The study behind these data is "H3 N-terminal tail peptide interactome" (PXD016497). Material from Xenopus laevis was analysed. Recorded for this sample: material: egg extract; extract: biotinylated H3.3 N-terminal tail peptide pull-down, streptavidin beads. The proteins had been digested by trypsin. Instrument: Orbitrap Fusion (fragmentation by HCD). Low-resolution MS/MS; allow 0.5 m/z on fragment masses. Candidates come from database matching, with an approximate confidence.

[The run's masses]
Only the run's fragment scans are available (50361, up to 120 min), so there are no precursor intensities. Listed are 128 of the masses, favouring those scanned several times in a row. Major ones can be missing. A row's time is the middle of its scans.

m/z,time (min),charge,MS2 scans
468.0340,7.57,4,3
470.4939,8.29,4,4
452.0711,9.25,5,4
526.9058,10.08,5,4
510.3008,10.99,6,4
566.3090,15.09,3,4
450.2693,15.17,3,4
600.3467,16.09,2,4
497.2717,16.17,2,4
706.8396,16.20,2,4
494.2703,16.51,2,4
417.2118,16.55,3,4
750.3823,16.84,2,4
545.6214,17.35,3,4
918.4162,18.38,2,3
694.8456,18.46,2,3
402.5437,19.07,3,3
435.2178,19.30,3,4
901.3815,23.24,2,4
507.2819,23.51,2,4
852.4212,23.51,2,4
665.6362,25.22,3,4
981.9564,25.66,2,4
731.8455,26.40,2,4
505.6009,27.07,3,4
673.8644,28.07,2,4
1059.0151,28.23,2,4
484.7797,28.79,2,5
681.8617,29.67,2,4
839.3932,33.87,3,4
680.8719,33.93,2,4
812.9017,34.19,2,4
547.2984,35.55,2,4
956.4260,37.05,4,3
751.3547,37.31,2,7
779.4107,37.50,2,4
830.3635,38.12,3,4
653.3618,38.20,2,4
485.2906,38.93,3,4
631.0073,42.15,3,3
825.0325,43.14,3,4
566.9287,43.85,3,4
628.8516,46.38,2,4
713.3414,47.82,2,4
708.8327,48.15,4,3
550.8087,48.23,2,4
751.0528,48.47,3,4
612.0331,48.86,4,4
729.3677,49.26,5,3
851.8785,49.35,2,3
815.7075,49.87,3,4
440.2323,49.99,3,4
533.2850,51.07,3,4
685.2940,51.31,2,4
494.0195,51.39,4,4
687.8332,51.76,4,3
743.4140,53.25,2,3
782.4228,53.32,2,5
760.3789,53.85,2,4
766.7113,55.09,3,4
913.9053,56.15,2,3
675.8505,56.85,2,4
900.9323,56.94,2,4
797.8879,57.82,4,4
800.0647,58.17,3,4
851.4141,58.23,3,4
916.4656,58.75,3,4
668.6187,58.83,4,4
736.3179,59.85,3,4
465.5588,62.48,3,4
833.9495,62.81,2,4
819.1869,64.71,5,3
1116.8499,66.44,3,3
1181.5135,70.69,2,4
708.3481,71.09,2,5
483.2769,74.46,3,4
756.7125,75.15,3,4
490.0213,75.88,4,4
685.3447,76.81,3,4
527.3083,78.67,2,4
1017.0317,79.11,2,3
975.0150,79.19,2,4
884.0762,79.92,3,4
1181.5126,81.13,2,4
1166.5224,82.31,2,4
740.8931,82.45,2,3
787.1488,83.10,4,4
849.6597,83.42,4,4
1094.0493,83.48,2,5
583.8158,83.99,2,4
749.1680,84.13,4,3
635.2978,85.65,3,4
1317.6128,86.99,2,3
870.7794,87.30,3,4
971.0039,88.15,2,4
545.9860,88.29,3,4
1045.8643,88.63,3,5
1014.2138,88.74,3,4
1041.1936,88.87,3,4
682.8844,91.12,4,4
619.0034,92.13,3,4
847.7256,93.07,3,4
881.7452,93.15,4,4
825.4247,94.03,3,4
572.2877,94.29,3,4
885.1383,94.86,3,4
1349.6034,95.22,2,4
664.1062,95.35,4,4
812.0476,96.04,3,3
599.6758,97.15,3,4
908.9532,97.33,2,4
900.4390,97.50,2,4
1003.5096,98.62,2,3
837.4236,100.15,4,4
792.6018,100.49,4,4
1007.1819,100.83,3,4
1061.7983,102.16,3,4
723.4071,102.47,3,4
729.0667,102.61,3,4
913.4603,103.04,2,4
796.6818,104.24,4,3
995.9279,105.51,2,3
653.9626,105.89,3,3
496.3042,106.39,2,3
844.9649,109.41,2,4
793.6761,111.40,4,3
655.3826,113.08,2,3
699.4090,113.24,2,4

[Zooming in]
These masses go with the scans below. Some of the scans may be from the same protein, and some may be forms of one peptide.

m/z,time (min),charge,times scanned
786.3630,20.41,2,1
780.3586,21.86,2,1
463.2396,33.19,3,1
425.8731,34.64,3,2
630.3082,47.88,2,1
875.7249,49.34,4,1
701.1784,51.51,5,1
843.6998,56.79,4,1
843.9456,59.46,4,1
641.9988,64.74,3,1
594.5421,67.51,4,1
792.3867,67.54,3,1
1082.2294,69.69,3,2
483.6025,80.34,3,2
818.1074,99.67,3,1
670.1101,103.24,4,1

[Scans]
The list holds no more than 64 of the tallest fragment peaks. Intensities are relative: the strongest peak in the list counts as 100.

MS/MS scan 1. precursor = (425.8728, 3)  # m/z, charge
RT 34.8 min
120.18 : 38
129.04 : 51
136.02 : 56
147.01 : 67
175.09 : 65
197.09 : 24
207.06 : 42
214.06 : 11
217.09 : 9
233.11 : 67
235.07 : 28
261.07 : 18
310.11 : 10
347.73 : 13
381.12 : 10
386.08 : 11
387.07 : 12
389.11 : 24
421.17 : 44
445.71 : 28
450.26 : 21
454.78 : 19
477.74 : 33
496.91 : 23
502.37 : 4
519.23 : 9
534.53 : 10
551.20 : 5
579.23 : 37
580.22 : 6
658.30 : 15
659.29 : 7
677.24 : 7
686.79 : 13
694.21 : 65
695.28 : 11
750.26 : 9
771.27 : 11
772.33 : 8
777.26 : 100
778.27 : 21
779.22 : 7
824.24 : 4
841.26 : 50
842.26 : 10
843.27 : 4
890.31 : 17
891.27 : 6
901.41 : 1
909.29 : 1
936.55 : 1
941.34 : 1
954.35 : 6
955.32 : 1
Ion assignments: {"a2": 147.01, "y1": 175.09, "y5": 694.21, "y6": 841.26, "y6++": 421.17, "F immonium": 120.18, "y4": 579.23, "y7++": 477.74, "y3": 450.26, "y5++": 347.73, "y5 M+1": 695.28, "y6 M+1": 842.26, "y5-NH3": 677.24, "y4 M+1": 580.22, "y7": 954.35, "y6-NH3": 824.24}
Assignment: SSFIM(ox)DEFKR (very strong, 99%)
From: Elongation factor 1-gamma-A (eef1g-a, P26642) (or a close relative)

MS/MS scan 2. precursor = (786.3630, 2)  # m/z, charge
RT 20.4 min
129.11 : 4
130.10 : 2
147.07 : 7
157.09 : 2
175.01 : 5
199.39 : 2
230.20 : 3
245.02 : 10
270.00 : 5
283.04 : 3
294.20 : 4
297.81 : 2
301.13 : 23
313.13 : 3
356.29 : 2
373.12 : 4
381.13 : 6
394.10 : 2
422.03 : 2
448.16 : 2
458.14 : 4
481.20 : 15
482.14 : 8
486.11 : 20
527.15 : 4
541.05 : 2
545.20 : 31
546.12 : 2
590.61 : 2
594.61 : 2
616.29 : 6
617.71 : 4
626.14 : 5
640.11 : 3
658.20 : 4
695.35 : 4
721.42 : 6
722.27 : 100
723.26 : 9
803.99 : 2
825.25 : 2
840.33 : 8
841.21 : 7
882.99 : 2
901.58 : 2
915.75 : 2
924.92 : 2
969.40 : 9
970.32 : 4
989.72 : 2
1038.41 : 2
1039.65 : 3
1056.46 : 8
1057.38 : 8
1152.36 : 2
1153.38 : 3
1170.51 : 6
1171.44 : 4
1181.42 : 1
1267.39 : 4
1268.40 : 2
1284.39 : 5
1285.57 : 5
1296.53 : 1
Ion assignments: {"y6-NH3": 722.27, "y6-NH3 M+1": 723.26, "y8": 969.40, "y9": 1056.46, "y7": 840.33, "y3": 381.13, "y10": 1170.51, "b3-H2O": 270.00, "b2": 175.01, "y11": 1284.39, "y11 M+1": 1285.57, "y8 M+1": 970.32, "y10 M+1": 1171.44, "y2": 294.20, "y1-H2O": 129.11, "y11-NH3": 1267.39, "y10-NH3": 1153.38, "y9-H2O": 1038.41, "y11-NH3 M+1": 1268.40}
Assignment: SSLNNSETQETSFK (very strong, 99%)
From: Zinc finger protein 638 isoform X1 (znf638.S, A0A8J1M0N6)

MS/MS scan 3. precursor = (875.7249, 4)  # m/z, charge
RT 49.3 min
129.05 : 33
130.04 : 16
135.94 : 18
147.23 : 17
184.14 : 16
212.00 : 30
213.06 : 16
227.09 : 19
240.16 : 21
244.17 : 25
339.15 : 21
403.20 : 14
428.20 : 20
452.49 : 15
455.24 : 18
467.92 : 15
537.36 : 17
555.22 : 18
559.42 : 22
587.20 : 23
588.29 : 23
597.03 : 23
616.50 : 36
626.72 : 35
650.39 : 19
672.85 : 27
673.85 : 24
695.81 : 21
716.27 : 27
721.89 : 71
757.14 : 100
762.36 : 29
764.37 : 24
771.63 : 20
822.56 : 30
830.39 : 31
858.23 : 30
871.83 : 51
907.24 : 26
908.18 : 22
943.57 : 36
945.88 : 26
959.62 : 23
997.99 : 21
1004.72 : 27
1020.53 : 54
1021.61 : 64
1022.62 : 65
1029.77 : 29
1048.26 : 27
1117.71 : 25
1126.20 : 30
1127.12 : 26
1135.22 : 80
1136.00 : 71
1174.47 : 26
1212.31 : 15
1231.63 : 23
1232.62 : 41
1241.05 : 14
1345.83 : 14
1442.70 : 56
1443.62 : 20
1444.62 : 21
Ion assignments: {"y22+++": 757.14, "y22++": 1135.22, "y13++": 721.89, "y13": 1442.70, "b9": 1020.53, "b11++": 616.50, "y8": 943.57, "y1-H2O or b2++": 129.05, "y16++": 858.23, "y22-H2O++": 1126.20, "b20++": 1029.77, "y6": 716.27, "y27+++": 945.88, "y17++": 907.24, "b10": 1117.71, "y5": 587.20, "b11": 1231.63, "b10++": 559.42, "b2-NH3": 240.16, "y13 M+1": 1443.62, "b4": 455.24, "y1": 147.23, "y24++": 1241.05, "y12 or y26-NH3++": 1345.83, "y3": 403.20}
Assignment: KKPTPIQLNPNPEGTAVNGTPTAETNLEALQKK (very strong, 99%)
From: Dual specificity mitogen-activated protein kinase kinase 1 (map2k1, Q05116)

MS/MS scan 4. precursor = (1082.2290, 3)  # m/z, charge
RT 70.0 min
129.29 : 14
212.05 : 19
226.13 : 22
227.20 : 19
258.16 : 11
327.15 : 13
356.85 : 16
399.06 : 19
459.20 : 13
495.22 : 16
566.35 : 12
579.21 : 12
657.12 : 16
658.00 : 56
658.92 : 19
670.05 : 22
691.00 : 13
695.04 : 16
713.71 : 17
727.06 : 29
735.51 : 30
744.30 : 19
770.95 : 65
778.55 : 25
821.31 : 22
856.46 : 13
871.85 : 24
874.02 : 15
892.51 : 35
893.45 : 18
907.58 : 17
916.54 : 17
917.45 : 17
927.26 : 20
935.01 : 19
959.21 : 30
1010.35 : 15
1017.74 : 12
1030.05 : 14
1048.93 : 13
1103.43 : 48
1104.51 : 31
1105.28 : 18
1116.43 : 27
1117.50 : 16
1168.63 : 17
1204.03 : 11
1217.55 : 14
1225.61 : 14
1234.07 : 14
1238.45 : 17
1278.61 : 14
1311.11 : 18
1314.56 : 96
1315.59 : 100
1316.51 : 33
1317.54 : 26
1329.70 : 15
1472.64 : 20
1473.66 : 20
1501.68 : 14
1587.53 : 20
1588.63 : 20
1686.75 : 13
Ion assignments: {"y12 M+1": 1315.59, "y12": 1314.56, "b15-H2O++": 770.95, "y12++": 658.00, "b10": 1103.43, "b8": 892.51, "b10 M+1": 1104.51, "y10": 1116.43, "b7": 778.55, "b2": 226.13, "y14": 1472.64, "y15": 1587.53, "y14 M+1": 1473.66, "y15 M+1": 1588.63, "b14++": 744.30, "b8 M+1": 893.45, "y8": 916.54, "b9++": 495.22, "y10 M+1": 1117.50, "b12": 1329.70, "y11": 1217.55, "y24++": 1234.07, "y4": 459.20, "b3": 327.15, "y16": 1686.75}
Assignment: KPTPIQLNPNPEGTAVN(deam)GTPTAETNLEALQK (strong, 85%)
From: Dual specificity mitogen-activated protein kinase kinase 1 (map2k1, Q05116)

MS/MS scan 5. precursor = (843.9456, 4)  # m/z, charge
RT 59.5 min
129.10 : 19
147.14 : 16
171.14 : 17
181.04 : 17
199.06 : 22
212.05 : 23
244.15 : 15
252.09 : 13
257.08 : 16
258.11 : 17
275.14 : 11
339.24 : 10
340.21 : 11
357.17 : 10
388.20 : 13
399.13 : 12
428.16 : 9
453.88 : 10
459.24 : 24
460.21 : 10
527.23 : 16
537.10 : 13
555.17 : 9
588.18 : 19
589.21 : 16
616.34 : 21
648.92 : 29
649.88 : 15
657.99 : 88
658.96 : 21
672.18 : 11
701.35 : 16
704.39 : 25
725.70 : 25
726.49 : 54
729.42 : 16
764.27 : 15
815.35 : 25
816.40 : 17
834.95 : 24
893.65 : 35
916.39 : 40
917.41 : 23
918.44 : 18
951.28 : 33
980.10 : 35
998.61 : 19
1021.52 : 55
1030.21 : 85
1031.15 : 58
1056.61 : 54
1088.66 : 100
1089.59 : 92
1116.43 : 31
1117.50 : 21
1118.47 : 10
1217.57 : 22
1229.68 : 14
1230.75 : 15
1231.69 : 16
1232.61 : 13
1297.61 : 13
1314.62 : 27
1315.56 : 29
Relative to scan 4, this peptide measures about 128.09 Da heavier. The peaks in common include scan 4's y4, y8, y10, y11, y12 and y12++. Shifted by that mass: scan 4's b10 to 1231.69 (b11 here).
Ion assignments: {"y12++": 657.99, "b20++": 1030.21, "y8": 916.39, "b17++": 893.65, "b18++": 951.28, "y10": 1116.43, "y12": 1314.62, "y7": 815.35, "b16-H2O++ or y16-H2O++": 834.95, "y4": 459.24, "y8 M+1": 917.41, "y11": 1217.57, "b11++": 616.34, "b2++ or y1-H2O": 129.10, "y5": 588.18, "y7 M+1": 816.40, "y2-NH3": 258.11, "b2": 257.08, "b13++": 729.42, "y6": 701.35, "b11": 1231.69, "y1": 147.14, "y3": 388.20, "y12-NH3": 1297.61, "b11 M+1": 1232.61, "y2": 275.14, "b8++": 453.88, "y4 M+1": 460.21}
Assignment: KKPTPIQLNPNPEGTAVN(deam)GTPTAETNLEALQK (moderate, 80%); alternatively KKPTPIQLN(deam)PNPEGTAVNGTPTAETNLEALQK (very weak, 10%)
These differ only in where the modification sits.
From: Dual specificity mitogen-activated protein kinase kinase 1 (map2k1, Q05116)

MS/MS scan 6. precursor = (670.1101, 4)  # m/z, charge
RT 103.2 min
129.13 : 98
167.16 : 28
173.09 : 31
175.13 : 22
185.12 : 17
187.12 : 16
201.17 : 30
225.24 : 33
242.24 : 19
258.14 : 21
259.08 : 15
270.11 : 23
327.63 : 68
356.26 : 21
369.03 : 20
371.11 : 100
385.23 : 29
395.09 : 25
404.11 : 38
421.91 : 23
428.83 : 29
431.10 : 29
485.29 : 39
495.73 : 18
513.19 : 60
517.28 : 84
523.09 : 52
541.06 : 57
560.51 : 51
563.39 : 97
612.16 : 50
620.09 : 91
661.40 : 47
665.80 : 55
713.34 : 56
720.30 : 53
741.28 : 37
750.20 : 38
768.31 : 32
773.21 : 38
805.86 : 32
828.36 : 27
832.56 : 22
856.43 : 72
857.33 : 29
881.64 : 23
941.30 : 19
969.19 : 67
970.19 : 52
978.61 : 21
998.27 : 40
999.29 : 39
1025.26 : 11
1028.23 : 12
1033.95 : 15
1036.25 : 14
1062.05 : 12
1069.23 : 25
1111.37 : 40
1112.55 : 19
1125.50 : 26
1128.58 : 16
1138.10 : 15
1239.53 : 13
Ion assignments: {"y6++ or b7++": 371.11, "y10++": 563.39, "y4": 517.28, "y7": 856.43, "y5++": 327.63, "b5": 541.06, "y19+++": 713.34, "parent-H2O++++": 665.80, "b13++ or y13++": 720.30, "b5-H2O or y14+++": 523.09, "y15+++": 560.51, "b6": 612.16, "b10": 1111.37, "b9": 998.27, "y8++": 485.29, "y3": 404.11, "y6": 741.28, "b15++": 805.86, "y7 M+1": 857.33, "y7++": 428.83, "y10": 1125.50, "b4-H2O": 395.09, "y19++": 1069.23, "y1": 175.13, "y22+++": 832.56, "b10 M+1": 1112.55, "b21-H2O++": 1128.58, "y18++": 1033.95, "b11": 1239.53}
Assignment: (pyro)-QATEQAKEEIKTVLGVLDSHLQTR (very strong, 99%)
From: a variant or close relative of Elongation factor 1-gamma-A (eef1g-a, P26642)

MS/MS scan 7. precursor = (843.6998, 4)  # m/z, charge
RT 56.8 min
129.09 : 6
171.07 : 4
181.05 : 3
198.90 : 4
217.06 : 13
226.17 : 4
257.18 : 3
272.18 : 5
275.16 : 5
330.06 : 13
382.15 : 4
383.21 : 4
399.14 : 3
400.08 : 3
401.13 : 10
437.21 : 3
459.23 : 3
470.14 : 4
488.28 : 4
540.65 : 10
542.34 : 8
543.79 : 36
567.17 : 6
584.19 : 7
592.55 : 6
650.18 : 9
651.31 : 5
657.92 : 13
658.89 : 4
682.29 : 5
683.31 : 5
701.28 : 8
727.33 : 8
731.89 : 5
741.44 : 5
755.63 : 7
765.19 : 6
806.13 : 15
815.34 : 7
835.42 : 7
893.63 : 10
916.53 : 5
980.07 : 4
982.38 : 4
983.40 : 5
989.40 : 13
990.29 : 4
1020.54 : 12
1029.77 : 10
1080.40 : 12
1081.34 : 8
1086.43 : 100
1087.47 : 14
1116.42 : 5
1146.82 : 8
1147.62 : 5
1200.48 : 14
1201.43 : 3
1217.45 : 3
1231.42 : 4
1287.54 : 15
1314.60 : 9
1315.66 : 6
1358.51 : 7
Ion assignments: no assignments
Assignment: unknown

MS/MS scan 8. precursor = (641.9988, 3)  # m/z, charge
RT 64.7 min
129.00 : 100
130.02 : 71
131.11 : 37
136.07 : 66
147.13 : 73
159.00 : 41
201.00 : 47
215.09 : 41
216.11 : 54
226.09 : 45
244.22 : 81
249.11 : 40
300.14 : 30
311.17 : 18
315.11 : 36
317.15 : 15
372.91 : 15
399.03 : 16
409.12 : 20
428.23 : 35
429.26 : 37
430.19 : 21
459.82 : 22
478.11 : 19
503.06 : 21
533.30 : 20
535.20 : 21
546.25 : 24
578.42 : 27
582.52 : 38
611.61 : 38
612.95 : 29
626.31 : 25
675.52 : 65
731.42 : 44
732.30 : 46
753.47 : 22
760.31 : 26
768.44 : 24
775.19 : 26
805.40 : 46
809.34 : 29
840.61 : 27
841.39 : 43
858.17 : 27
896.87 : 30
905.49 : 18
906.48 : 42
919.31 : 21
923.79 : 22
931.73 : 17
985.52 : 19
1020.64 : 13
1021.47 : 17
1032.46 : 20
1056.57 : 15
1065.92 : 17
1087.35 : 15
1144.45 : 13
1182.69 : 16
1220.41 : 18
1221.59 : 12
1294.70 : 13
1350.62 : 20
Ion assignments: {"y1-H2O": 129.00, "b2": 244.22, "y1": 147.13, "y13++": 675.52, "a2": 216.11, "y14++": 732.30, "b7 or y15++": 805.40, "b2-H2O": 226.09, "y16++": 841.39, "b3": 315.11, "b8": 919.31, "y17++": 905.49, "y3": 317.15}
Assignment: NEAFLETNFKEAAAAAVK (very strong, 99%)
From: Zinc finger protein 638 isoform X1 (znf638.S, A0A8J1M0N6)

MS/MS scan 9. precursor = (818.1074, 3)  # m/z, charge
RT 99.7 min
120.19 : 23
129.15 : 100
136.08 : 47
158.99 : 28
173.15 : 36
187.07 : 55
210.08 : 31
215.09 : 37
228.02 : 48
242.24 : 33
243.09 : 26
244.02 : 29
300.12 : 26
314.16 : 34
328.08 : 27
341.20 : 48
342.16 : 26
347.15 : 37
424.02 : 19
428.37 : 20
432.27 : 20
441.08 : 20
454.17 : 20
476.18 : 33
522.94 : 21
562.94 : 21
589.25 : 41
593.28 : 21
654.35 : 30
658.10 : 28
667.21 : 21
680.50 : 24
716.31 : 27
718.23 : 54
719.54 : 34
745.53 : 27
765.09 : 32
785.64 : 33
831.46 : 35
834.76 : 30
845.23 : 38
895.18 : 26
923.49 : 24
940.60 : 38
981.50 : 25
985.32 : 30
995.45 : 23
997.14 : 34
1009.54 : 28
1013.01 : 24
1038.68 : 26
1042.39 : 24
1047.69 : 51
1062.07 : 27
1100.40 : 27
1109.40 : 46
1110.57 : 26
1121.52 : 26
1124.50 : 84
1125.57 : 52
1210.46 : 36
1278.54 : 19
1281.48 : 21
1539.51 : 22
Ion assignments: {"y1-H2O": 129.15, "y6": 718.23, "y18++": 1047.69, "y2-H2O or b3-H2O": 228.02, "Y immonium": 136.08, "y9": 1109.40, "y5": 589.25, "y16++": 940.60, "y3": 347.15, "y10": 1210.46, "y7": 831.46, "y17++": 997.14, "y4": 476.18, "y14++": 834.76, "b7-H2O": 654.35, "y9 M+1": 1110.57, "y18-H2O++": 1038.68, "b17-H2O++": 923.49, "b10": 1042.39, "y13": 1539.51, "y11": 1281.48}
Assignment: GSTITLVLKEEATDYLELETVK (very strong, 99%)
From: Endoplasmin (XELAEV_18017384mg, A0A974DD77)

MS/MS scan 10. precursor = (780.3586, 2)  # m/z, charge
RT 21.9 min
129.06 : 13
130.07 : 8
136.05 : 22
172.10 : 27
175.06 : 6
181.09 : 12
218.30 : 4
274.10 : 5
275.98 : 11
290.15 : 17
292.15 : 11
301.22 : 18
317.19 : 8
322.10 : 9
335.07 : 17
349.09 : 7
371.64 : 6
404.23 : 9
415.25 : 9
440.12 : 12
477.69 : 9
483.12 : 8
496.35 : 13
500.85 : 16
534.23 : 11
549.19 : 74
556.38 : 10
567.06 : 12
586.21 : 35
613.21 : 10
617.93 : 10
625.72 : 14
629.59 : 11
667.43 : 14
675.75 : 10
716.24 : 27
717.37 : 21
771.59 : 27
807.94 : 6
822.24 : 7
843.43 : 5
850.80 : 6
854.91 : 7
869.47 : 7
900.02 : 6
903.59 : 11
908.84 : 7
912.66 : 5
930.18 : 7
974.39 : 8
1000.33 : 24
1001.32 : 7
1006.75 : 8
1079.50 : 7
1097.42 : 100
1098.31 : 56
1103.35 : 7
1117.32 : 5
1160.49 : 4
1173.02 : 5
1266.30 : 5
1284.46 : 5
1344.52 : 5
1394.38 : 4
Ion assignments: {"y11": 1097.42, "y11++": 549.19, "y11 M+1": 1098.31, "y6": 586.21, "b2": 172.10, "parent-H2O++": 771.59, "a7": 716.24, "y10": 1000.33, "Y immonium": 136.05, "b3": 335.07, "y10++": 500.85, "y12++": 613.21, "y3": 317.19, "b9": 974.39, "y11-H2O": 1079.50, "y10 M+1": 1001.32, "y1": 175.06}
Assignment: GNYQPPSETPGDAAR (very strong, 99%)
From: a variant or close relative of Zinc finger protein 638 isoform X1 (znf638.S, A0A8J1M0N6)

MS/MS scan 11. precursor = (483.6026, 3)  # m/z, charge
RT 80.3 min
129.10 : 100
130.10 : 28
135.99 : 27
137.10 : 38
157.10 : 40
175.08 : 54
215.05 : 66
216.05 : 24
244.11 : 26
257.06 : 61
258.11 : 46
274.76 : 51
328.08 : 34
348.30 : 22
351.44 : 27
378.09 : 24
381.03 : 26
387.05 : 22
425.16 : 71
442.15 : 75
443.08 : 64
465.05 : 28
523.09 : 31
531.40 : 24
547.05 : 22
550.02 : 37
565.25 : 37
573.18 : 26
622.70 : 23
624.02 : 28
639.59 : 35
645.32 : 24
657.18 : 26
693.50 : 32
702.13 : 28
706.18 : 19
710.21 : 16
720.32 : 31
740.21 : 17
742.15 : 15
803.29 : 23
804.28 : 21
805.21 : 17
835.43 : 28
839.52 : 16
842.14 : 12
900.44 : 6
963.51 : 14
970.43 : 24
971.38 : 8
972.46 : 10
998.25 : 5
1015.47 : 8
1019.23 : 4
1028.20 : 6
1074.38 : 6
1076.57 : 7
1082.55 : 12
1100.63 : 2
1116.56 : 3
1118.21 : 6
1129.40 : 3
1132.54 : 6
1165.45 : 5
Ion assignments: no assignments
Assignment: unidentified

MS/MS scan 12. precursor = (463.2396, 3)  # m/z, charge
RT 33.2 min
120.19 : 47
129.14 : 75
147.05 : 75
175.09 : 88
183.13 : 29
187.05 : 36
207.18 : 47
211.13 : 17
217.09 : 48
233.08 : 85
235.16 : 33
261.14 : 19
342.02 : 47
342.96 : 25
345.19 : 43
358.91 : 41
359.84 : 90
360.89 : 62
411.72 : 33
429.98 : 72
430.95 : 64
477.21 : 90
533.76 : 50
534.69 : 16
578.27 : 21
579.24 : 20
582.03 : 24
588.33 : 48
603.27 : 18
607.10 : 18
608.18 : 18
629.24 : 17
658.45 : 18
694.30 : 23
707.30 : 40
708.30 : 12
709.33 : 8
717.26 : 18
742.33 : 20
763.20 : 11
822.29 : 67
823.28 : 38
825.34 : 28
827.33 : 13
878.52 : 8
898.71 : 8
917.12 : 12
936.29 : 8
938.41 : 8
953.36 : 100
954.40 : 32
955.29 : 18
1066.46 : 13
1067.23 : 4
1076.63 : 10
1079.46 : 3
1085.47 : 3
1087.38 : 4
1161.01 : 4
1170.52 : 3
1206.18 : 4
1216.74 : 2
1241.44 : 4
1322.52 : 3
Relative to scan 1, the neutral mass is about 112.10 Da heavier. Moved by the same mass, divided by the ion's charge: scan 1's y6 to 953.36 (y7 here), y6++ to 477.21 (y7++ here), y7 to 1066.46 (y8 here), y7++ to 533.76 (y8++ here).
Ion assignments: {"y7": 953.36, "y7++": 477.21, "b2": 175.09, "y1": 147.05, "y6": 822.29, "y8++": 533.76, "y5": 707.30, "y6 M+1": 823.28, "y6++": 411.72, "y7 M+1": 954.40, "y4": 578.27, "y9++": 607.10, "y8": 1066.46, "y5 M+1": 708.30, "b10": 1241.44, "b9": 1085.47}
Assignment: SSFIMDEFKRK (very strong, 99%)
From: Elongation factor 1-gamma-A (eef1g-a, P26642) (or a close relative)

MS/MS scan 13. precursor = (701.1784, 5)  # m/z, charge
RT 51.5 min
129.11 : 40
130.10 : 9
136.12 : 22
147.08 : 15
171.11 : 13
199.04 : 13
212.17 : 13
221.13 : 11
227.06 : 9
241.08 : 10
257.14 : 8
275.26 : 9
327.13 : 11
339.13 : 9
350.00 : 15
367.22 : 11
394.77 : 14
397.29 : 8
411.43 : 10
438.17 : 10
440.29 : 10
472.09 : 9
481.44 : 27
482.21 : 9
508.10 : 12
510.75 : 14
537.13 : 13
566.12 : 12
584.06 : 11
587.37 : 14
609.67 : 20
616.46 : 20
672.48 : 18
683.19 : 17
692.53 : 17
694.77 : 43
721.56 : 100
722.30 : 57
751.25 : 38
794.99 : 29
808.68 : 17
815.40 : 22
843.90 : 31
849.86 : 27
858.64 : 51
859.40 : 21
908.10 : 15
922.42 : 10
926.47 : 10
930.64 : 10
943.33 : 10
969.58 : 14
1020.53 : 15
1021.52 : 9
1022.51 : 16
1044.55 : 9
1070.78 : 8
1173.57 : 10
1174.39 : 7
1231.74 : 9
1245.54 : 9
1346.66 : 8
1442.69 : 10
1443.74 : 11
Ion assignments: {"y13++": 722.30, "y16++": 858.64, "y1-H2O or b2++": 129.11, "b16++": 843.90, "b11++": 616.46, "b15++": 808.68, "y20++": 1022.51, "y17++": 908.10, "y1": 147.08, "b9": 1020.53, "b9++": 510.75, "y5": 587.37, "y13 M+1": 1443.74, "y13": 1442.69, "y8-NH3": 926.47, "y8 or y18++": 943.33, "y10": 1173.57, "y9": 1044.55, "b9 M+1": 1021.52, "b11": 1231.74, "y2": 275.26, "b2": 257.14, "b7++": 397.29, "y26-NH3++": 1346.66, "y10 M+1": 1174.39}
Assignment: KKPTPIQLNPNPEGTAVN(deam)GTPTAETNLEALQKK selected as M+1 (moderate, 75%); alternatively KKPTPIQLNPNPEGTAVNGTPTAETN(deam)LEALQKK selected as M+1 (very weak, 15%)
From: Dual specificity mitogen-activated protein kinase kinase 1 (map2k1, Q05116)

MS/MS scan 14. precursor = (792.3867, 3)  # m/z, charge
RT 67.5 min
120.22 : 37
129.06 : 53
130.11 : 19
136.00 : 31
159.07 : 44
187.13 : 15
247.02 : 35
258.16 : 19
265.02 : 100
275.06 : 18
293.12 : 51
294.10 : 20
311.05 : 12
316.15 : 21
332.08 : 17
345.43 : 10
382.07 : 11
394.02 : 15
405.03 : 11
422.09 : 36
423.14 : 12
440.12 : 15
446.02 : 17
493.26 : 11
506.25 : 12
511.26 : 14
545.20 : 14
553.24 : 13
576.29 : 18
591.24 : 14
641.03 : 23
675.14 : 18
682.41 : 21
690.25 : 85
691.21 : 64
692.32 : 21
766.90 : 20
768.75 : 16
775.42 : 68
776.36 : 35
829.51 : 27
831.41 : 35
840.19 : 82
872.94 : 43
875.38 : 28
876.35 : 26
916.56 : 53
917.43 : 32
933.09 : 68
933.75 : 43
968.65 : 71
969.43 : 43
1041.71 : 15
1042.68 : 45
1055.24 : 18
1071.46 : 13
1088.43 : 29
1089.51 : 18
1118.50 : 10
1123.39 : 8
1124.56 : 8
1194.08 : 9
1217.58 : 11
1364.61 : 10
Ion assignments: {"a2": 265.02, "y6": 690.25, "y15++": 840.19, "y17++": 968.65, "y16++": 933.09, "y14++": 775.42, "y1-H2O": 129.06, "b2": 293.12, "W immonium": 159.07, "F immonium": 120.22, "b3-H2O": 422.09, "Y immonium": 136.00, "y10": 1088.43, "y8": 875.38, "y12++": 682.41, "y10 M+1": 1089.51, "b2-H2O": 275.06, "y5-NH3": 576.29, "y3": 332.08, "y4": 446.02, "b3": 440.12, "b4": 511.26, "y10++": 545.20, "y10-NH3": 1071.46, "b3-H2O M+1": 423.14, "b4-H2O": 493.26, "y19++": 1123.39}
Assignment: EYFAWEGEFKNVGKPFNQGK (very strong, 99%)
From: Elongation factor 1-gamma-A (eef1g-a, P26642)

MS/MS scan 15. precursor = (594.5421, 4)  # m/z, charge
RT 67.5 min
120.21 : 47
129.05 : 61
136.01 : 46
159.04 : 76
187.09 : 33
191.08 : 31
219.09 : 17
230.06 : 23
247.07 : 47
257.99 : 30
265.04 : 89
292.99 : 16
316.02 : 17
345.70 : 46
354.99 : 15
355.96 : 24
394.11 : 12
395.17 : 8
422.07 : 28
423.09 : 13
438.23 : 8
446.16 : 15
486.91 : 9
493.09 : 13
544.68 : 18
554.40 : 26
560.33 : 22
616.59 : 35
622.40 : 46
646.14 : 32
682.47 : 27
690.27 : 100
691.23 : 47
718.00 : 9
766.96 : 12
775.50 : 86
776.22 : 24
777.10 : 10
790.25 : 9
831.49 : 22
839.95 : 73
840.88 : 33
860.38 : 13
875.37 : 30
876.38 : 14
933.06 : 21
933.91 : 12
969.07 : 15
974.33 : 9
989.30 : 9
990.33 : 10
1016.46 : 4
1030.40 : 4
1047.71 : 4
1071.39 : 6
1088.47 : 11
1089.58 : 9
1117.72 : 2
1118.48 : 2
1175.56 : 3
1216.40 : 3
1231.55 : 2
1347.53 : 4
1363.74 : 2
Same neutral mass as scan 14, at another charge and at about the same time. Shared peaks include scan 14's y4, y6, y8, y10, y12++, y14++, y15++ and y16++.
Ion assignments: {"y6": 690.27, "a2": 265.04, "y14++": 775.50, "W immonium": 159.04, "y15++": 839.95, "y1-H2O": 129.05, "F immonium": 120.21, "y6 M+1": 691.23, "y16+++": 622.40, "Y immonium": 136.01, "y6++": 345.70, "y17+++": 646.14, "y8": 875.37, "b3-H2O": 422.07, "y12++": 682.47, "y15+++": 560.33, "y16++": 933.06, "y10++": 544.68, "b2": 292.99, "y4": 446.16, "y8 M+1": 876.38, "y10": 1088.47, "y10 M+1": 1089.58, "y9": 974.33, "y8++": 438.23, "y12": 1363.74}
Assignment: EYFAWEGEFKNVGKPFNQGK (very strong, 99%)
From: Elongation factor 1-gamma-A (eef1g-a, P26642)

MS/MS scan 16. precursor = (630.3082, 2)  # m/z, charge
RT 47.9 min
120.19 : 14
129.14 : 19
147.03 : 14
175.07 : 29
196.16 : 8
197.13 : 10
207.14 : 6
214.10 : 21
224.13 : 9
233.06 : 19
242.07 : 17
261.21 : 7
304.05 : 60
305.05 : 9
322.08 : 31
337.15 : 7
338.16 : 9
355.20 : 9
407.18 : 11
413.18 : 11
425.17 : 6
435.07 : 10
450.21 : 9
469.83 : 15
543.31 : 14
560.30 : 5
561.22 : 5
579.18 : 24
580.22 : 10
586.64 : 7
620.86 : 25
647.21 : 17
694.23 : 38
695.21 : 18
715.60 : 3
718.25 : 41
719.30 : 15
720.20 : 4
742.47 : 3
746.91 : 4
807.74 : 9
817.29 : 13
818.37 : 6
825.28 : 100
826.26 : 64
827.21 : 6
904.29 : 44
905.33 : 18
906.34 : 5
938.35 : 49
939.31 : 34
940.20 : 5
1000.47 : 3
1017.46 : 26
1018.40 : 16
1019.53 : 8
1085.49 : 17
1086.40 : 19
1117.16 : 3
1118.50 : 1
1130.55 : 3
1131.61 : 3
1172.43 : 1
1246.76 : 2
Against scan 1, the neutral mass is about 15.99 Da lighter. Recurring here: that scan's y3, y4 and y5. Shifted by that mass, divided by the ion's charge: scan 1's y6 to 825.28, y6++ to 413.18, y7 to 938.35, y7++ to 469.83.
Ion assignments: {"y6": 825.28, "y6 M+1": 826.26, "b3-H2O": 304.05, "y7": 938.35, "y5": 694.23, "y7 M+1": 939.31, "b3": 322.08, "y1 or b2": 175.07, "y4": 579.18, "y5 M+1": 695.21, "y8 or b9": 1085.49, "y7++": 469.83, "F immonium": 120.19, "a2": 147.03, "y8++ or b9++": 543.31, "a4": 407.18, "y6++": 413.18, "b4": 435.07, "y4 M+1": 580.22, "y3": 450.21, "y9++": 586.64, "y9": 1172.43}
Assignment: SSFIMDEFKR (very strong, 99%)
From: Elongation factor 1-gamma-A (eef1g-a, P26642) (or a close relative)

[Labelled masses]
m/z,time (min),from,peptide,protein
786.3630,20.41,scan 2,SSLNNSETQETSFK,znf638.S
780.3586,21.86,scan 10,GNYQPPSETPGDAAR,a variant or close relative of znf638.S
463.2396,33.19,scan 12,SSFIMDEFKRK,eef1g-a (or a close relative)
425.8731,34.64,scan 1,SSFIM(ox)DEFKR,eef1g-a (or a close relative)
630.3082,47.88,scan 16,SSFIMDEFKR,eef1g-a (or a close relative)
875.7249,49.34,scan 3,KKPTPIQLNPNPEGTAVNGTPTAETNLEALQKK,map2k1
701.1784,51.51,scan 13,KKPTPIQLNPNPEGTAVN(deam)GTPTAETNLEALQKK selected as M+1 (uncertain),map2k1
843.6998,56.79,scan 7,unknown,-
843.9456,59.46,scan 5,KKPTPIQLNPNPEGTAVN(deam)GTPTAETNLEALQK (site uncertain),map2k1
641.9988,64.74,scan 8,NEAFLETNFKEAAAAAVK,znf638.S
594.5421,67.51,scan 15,EYFAWEGEFKNVGKPFNQGK,eef1g-a
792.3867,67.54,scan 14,EYFAWEGEFKNVGKPFNQGK,eef1g-a
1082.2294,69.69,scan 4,KPTPIQLNPNPEGTAVN(deam)GTPTAETNLEALQK,map2k1
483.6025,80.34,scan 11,unknown,-
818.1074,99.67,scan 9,GSTITLVLKEEATDYLELETVK,Endoplasmin (A0A974DD77)
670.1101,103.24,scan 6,(pyro)-QATEQAKEEIKTVLGVLDSHLQTR,a variant or close relative of eef1g-a

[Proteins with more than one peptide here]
- Scans 1, 6, 12, 14, 15 and 16: 4 peptides of Elongation factor 1-gamma-A (eef1g-a, P26642) or of its close relatives.
- Scans 2, 8 and 10: 3 peptides of Zinc finger protein 638 isoform X1 (znf638.S, A0A8J1M0N6) or of its close relatives.
- Scans 3, 4, 5 and 13: 3 peptides of Dual specificity mitogen-activated protein kinase kinase 1 (map2k1, Q05116). These scans cover residues 4-36 of its 395 residues.